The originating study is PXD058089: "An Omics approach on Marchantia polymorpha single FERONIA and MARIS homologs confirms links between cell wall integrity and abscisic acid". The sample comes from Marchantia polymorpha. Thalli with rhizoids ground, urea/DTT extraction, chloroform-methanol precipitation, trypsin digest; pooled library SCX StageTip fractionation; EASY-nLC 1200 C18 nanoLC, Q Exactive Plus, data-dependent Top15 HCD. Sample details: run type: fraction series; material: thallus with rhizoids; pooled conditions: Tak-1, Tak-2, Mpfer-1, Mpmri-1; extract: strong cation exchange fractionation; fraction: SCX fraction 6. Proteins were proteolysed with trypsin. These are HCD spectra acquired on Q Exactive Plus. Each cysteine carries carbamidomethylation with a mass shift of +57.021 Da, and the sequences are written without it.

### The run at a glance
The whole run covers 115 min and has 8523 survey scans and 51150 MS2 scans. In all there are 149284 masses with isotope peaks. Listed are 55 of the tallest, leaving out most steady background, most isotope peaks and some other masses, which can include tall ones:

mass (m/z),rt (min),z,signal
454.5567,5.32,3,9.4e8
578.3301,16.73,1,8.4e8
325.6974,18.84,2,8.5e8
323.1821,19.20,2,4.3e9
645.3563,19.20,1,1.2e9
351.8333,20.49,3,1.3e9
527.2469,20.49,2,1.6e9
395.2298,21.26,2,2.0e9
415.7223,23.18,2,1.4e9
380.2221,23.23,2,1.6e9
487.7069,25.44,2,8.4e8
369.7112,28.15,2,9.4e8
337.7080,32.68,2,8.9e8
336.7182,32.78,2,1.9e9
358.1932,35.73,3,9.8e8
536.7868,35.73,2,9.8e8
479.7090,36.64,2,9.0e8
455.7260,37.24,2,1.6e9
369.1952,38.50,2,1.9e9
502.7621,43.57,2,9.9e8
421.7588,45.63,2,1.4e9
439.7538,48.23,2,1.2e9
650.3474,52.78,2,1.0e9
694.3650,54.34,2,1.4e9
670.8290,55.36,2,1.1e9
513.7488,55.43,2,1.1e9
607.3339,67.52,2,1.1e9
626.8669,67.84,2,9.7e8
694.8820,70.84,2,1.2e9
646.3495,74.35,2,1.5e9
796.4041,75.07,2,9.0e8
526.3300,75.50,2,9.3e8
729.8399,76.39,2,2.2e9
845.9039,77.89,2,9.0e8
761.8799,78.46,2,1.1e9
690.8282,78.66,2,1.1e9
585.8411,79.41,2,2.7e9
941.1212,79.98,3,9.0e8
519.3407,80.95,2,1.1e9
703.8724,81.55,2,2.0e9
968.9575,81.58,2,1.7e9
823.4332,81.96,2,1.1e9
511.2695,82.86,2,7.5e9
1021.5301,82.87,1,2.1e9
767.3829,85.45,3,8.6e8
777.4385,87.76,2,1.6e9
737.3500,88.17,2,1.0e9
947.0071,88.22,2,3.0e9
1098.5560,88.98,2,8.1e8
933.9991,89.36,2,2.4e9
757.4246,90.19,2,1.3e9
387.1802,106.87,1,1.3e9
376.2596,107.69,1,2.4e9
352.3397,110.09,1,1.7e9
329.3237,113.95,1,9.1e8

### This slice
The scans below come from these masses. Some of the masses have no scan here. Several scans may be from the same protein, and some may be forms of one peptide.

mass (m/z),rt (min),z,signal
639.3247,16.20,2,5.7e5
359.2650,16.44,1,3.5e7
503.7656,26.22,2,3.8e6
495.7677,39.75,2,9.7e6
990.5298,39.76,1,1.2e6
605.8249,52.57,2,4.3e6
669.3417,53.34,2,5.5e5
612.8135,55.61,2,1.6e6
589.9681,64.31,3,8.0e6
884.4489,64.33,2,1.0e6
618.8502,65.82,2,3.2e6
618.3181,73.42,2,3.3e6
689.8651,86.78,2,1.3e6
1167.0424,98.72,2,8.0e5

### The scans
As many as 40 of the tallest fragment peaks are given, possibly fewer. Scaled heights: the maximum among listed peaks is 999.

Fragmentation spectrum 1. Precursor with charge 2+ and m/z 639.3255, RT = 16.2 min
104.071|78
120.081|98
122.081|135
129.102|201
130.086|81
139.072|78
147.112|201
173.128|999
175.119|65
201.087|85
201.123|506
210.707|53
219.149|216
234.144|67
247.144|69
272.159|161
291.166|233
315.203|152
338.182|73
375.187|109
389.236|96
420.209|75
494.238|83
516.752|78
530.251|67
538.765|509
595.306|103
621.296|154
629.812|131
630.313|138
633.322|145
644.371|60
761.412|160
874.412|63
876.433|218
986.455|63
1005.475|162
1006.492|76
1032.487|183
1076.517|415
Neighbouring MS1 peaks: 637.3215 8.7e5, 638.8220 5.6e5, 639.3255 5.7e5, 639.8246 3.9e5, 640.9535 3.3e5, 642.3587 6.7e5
Potential peptides:
#1 SLAEDKNVEGSK via the M+1 peak (99%)
Fragment ions: y(1)-H2O (129.102); y(1)-NH3 (130.086); y(1) (147.112); a(2) (173.128); internal AE (201.087); b(2) (201.123); y(2) (234.144); b(3) (272.159); y(3) (291.166); y(4) (420.209); y(9)-H2O 2+ (494.238); y(10)-NH3 2+ (530.251); y(10) 2+ (538.765); y(11) 2+ (595.306); precursor-H2O 2+ (629.812); precursor-NH3 2+ (630.313); y(6) (633.322); y(7) (761.412); y(8) (876.433); y(9) (1005.475); y(10) (1076.517)

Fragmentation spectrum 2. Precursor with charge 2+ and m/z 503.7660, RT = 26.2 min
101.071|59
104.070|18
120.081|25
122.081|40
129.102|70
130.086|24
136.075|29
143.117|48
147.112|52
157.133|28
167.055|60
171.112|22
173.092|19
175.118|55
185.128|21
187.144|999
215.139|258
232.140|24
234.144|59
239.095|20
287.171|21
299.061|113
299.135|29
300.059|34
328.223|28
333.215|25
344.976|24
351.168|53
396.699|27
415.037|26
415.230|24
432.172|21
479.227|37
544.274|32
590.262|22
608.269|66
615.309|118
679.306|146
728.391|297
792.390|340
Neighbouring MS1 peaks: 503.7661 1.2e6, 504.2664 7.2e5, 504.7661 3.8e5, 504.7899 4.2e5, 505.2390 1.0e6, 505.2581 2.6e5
Potential peptides:
#1 TILAEQGM[+15.9949]K (99%)
Fragment ions: immonium Q (101.071); y(1)-H2O (129.102); y(1)-NH3 (130.086); y(1) (147.112); internal LA-CO (157.133); internal LA (185.128); a(2) (187.144); b(2) (215.139); y(3)-CH4SO (287.171); b(3) (328.223); y(3) (351.168); y(7) 2+ (396.699); y(4)-CH4SO (415.230); y(4) (479.227); y(5)-CH4SO (544.274); y(5)-H2O (590.262); y(5) (608.269); y(6)-CH4SO (615.309); y(6) (679.306); y(7)-CH4SO (728.391); y(7) (792.390)

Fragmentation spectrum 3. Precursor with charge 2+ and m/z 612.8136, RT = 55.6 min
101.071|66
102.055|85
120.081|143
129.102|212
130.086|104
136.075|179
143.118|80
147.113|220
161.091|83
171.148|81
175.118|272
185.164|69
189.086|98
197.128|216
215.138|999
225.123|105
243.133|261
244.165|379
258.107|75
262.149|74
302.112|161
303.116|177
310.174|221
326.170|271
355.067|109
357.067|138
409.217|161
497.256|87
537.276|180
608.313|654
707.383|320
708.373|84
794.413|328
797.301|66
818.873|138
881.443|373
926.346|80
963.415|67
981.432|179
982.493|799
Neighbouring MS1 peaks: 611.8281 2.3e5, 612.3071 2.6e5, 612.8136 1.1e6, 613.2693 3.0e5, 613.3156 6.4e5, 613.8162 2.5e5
Potential peptides:
#1 EITSSVAQFSR (99%)
Fragment ions: immonium Q (101.071); a(1) (102.055); immonium F (120.081); internal TS-CO (161.091); y(1) (175.118); internal TS (189.086); a(2) (215.138); b(2)-H2O (225.123); b(2) (243.133); y(2) (262.149); b(3)-H2O (326.170); y(3) (409.217); y(4) (537.276); y(5) (608.313); y(6) (707.383); y(7) (794.413); y(8) (881.443); y(9) (982.493)

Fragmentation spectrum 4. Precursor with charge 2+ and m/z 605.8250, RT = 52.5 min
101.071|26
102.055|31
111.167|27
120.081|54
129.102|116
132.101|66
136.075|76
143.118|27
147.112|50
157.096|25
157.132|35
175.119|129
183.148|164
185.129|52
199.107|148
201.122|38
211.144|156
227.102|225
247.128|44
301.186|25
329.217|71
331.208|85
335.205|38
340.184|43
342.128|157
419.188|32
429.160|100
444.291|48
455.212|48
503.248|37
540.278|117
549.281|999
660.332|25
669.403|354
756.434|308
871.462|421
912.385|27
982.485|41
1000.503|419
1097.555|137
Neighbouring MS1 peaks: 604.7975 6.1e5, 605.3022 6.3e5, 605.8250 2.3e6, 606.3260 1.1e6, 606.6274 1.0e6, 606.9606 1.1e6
Potential peptides:
#1 LPEDSPQLGVR (99%)
Fragment ions: immonium Q (101.071); immonium E (102.055); internal GV-CO (129.102); internal GV (157.096); y(1) (175.119); a(2) (183.148); internal PE-CO (199.107); b(2) (211.144); internal PE (227.102); y(3) (331.208); y(6) 2+ (335.205); b(3) (340.184); internal PED (342.128); internal PEDS (429.160); y(4) (444.291); b(4) (455.212); y(10)-H2O 2+ (540.278); y(10) 2+ (549.281); y(6) (669.403); y(7) (756.434); y(8) (871.462); y(9)-H2O (982.485); y(9) (1000.503); y(10) (1097.555)

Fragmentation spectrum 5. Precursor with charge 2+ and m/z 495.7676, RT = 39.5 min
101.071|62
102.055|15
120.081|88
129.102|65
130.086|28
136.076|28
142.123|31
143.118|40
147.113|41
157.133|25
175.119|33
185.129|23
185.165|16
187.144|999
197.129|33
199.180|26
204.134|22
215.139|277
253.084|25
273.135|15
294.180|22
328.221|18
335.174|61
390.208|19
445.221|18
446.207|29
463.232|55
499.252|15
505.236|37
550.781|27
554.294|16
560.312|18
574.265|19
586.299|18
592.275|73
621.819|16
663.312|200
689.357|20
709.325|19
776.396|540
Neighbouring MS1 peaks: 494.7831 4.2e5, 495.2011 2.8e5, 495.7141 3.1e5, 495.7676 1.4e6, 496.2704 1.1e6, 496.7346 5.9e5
Compared with scan 2, this peptide measures about 16.00 Da lighter. Shared peaks include that scan's b(2), b(3) and y(1). Shifted by that mass: scan 2's y(3) to 335.174, y(4) to 463.232, y(5) to 592.275, y(6) to 663.312, y(7) to 776.396.
Potential peptides:
#1 TILAEQGMK (99%)
Fragment ions: immonium Q (101.071); immonium E (102.055); y(1)-H2O (129.102); y(1)-NH3 (130.086); y(1) (147.113); internal LA-CO (157.133); internal LA (185.129); a(2) (187.144); b(2)-H2O (197.129); b(2) (215.139); b(3) (328.221); y(3) (335.174); y(4)-H2O (445.221); y(4)-NH3 (446.207); y(4) (463.232); y(5)-H2O (574.265); y(5) (592.275); y(6) (663.312); y(7) (776.396)

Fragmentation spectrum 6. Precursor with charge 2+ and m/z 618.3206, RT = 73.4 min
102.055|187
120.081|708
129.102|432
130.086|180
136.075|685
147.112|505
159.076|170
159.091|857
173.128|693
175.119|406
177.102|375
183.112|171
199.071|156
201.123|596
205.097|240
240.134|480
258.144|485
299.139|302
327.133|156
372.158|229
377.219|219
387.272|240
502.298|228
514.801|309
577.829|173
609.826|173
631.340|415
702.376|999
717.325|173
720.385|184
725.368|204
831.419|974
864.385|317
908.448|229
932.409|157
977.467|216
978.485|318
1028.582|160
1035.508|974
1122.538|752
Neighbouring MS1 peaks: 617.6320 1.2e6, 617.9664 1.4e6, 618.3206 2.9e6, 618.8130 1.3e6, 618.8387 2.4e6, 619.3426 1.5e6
Potential peptides:
#1 LSGFEAEDIVR (90%)
Fragment ions: immonium E (102.055); immonium F (120.081); a(2) (173.128); y(1) (175.119); internal GF-CO (177.102); b(2)-H2O (183.112); b(2) (201.123); internal GF (205.097); b(3)-H2O (240.134); b(3) (258.144); y(3) (387.272); y(4) (502.298); y(5) (631.340); y(6) (702.376); y(7) (831.419); y(8) (978.485); y(9) (1035.508); y(10) (1122.538)

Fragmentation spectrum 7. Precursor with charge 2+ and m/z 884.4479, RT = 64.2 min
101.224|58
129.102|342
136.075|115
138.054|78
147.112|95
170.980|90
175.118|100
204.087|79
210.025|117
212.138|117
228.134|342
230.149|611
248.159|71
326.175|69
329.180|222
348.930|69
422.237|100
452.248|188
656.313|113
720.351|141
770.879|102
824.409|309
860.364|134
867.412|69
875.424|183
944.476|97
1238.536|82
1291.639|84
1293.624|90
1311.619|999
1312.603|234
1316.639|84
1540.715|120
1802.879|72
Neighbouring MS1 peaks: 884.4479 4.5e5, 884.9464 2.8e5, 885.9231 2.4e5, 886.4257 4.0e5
Potential peptides:
#1 VQTKPGFAN[+0.9840]GLSDGFTK (85%)
Fragment ions: y(1)-H2O (129.102); y(1) (147.112); b(2) (228.134); y(2)-H2O (230.149); y(2) (248.159); b(3) (329.180); y(4) (452.248); y(13) 2+ (656.313); y(14) 2+ (720.351); y(15) 2+ (770.879); y(8) (824.409); b(9) (944.476); y(13) (1311.619); b(13) (1316.639)

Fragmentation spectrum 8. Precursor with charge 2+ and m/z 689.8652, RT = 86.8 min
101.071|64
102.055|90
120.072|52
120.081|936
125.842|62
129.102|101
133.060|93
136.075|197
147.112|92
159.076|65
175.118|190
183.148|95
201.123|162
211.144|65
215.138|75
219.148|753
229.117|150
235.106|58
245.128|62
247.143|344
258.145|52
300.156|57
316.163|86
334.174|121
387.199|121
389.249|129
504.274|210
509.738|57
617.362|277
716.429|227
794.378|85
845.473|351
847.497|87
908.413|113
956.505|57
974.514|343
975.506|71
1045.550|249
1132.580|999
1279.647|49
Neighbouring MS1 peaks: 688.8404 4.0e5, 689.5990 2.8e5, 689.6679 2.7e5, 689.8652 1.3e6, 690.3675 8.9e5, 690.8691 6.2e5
Potential peptides:
#1 VFSAEEVLDLTR (99%)
Fragment ions: immonium E (102.055); immonium F (120.081); internal SA (159.076); y(1) (175.118); internal EV-CO (201.123); internal LT (215.138); a(2) (219.148); internal EV (229.117); internal FS (235.106); b(2) (247.143); b(3)-H2O (316.163); b(3) (334.174); b(4)-H2O (387.199); y(3) (389.249); y(4) (504.274); y(5) (617.362); y(6) (716.429); y(7) (845.473); y(8)-H2O (956.505); y(8) (974.514); y(9) (1045.550); y(10) (1132.580); y(11) (1279.647)

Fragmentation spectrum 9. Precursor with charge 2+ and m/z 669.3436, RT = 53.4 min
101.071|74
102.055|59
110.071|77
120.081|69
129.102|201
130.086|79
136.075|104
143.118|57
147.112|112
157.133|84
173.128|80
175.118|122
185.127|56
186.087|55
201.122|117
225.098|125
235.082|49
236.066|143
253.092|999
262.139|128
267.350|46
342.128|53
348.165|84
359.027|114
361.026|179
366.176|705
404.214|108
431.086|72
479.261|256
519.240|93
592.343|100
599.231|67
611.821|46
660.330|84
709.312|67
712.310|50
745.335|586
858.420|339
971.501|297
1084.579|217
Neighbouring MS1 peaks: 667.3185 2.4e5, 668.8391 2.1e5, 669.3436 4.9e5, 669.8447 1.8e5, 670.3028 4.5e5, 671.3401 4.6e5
Potential peptides:
#1 DHLILPEDAADK via the M+1 peak (99%)
Fragment ions: immonium E (102.055); immonium H (110.071); y(1)-H2O (129.102); y(1)-NH3 (130.086); y(1) (147.112); a(2) (225.098); b(2)-H2O (235.082); b(2) (253.092); y(2) (262.139); internal PED (342.128); b(3)-H2O (348.165); b(3) (366.176); y(4) (404.214); b(4) (479.261); y(5) (519.240); b(5) (592.343); internal PEDAAD (599.231); precursor-NH3 2+ (660.330); y(7) (745.335); y(8) (858.420); y(9) (971.501); y(10) (1084.579)

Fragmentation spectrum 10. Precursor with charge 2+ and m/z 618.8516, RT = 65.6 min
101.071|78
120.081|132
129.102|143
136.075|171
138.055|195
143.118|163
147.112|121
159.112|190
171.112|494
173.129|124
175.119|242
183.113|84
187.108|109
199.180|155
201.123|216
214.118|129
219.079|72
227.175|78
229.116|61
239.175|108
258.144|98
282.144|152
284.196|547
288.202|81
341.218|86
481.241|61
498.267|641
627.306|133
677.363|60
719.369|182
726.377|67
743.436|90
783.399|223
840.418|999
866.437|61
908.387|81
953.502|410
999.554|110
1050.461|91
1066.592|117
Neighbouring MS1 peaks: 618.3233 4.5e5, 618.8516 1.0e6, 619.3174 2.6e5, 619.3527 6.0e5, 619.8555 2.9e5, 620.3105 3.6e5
Potential peptides:
#1 AVILGGVEPPER (99%)
Fragment ions: a(2) (143.118); b(2) (171.112); y(1) (175.119); internal IL-CO (199.180); internal VE-CO (201.123); internal GGV (214.118); internal IL (227.175); internal VE (229.116); b(3) (284.196); internal ILGG (341.218); y(4)-NH3 (481.241); y(4) (498.267); y(5) (627.306); y(6) (726.377); y(7) (783.399); y(8) (840.418); y(9) (953.502); y(10) (1066.592)

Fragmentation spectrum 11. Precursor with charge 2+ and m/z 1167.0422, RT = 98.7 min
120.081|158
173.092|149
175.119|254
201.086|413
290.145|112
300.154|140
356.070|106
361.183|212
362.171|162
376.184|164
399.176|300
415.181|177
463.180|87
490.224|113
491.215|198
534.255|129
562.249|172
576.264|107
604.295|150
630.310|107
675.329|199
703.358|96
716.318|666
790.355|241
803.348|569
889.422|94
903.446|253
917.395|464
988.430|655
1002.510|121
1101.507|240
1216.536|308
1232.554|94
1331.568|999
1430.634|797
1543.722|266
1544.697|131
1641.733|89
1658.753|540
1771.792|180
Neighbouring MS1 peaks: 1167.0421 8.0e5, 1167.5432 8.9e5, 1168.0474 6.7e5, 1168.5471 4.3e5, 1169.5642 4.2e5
Potential peptides:
#1 AEVDFLDLVDDLANSPEEADR (99%)
Fragment ions: immonium F (120.081); a(2) (173.092); y(1) (175.119); b(2) (201.086); y(2) (290.145); b(3) (300.154); y(3) (361.183); internal VDF (362.171); internal DFL (376.184); b(4) (415.181); y(4) (490.224); internal EVDF (491.215); a(5) (534.255); b(5) (562.249); b(6) (675.329); y(6) (716.318); b(7) (790.355); y(7) (803.348); b(8) (903.446); y(8) (917.395); y(9) (988.430); b(9) (1002.510); y(10) (1101.507); y(11) (1216.536); b(11) (1232.554); y(12) (1331.568); y(13) (1430.634); y(14) (1543.722); y(15)-NH3 (1641.733); y(15) (1658.753)

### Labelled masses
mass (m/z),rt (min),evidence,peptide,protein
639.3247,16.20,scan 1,SLAEDKNVEGSK via the M+1 peak,AAA+ ATPase domain-containing protein (A0A176VWR6)
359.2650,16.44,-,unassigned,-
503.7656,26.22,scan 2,TILAEQGM[+15.9949]K,Uncharacterized protein (A0A176W8F7)
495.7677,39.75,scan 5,TILAEQGMK,Uncharacterized protein (A0A176W8F7)
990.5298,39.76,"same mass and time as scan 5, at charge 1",TILAEQGMK,Uncharacterized protein (A0A176W8F7)
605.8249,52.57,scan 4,LPEDSPQLGVR,Nucleoporin Nup133/Nup155-like N-terminal domain-containing protein (A0AAF6ATN5)
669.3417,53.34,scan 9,DHLILPEDAADK via the M+1 peak,AAA+ ATPase domain-containing protein (A0A176VWR6)
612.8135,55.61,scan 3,EITSSVAQFSR,AAA+ ATPase domain-containing protein (A0A176VWR6)
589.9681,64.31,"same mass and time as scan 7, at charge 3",VQTKPGFAN[+0.9840]GLSDGFTK,Uncharacterized protein (A0A176W8F7)
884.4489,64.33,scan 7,VQTKPGFAN[+0.9840]GLSDGFTK,Uncharacterized protein (A0A176W8F7)
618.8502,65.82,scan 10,AVILGGVEPPER,Nucleoporin Nup133/Nup155-like N-terminal domain-containing protein (A0AAF6ATN5)
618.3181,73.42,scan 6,LSGFEAEDIVR,AAA+ ATPase domain-containing protein (A0A176VWR6)
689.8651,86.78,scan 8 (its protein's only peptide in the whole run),VFSAEEVLDLTR,Uncharacterized protein ycf23 (A0A176VGD9) (rests on one peptide)
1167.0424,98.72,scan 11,AEVDFLDLVDDLANSPEEADR,AAA+ ATPase domain-containing protein (A0A176VWR6)

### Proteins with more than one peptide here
- Scans 1, 3, 6, 9 and 11: 5 peptides of AAA+ ATPase domain-containing protein (AXG93_2016s1270, A0A176VWR6). These scans cover residues 125-135, 308-328, 416-427, 554-565 and 1032-1042 of its 1090 residues.
- Scans 2, 5 and 7: 2 peptides of Uncharacterized protein (AXG93_4831s1300, A0A176W8F7). These scans cover residues 138-146 and 219-235 of its 387 residues.
- Scans 4 and 10: 2 peptides of Nucleoporin Nup133/Nup155-like N-terminal domain-containing protein (Mp_1g23960, A0AAF6ATN5). These scans cover residues 324-334 and 531-542 of its 1311 residues.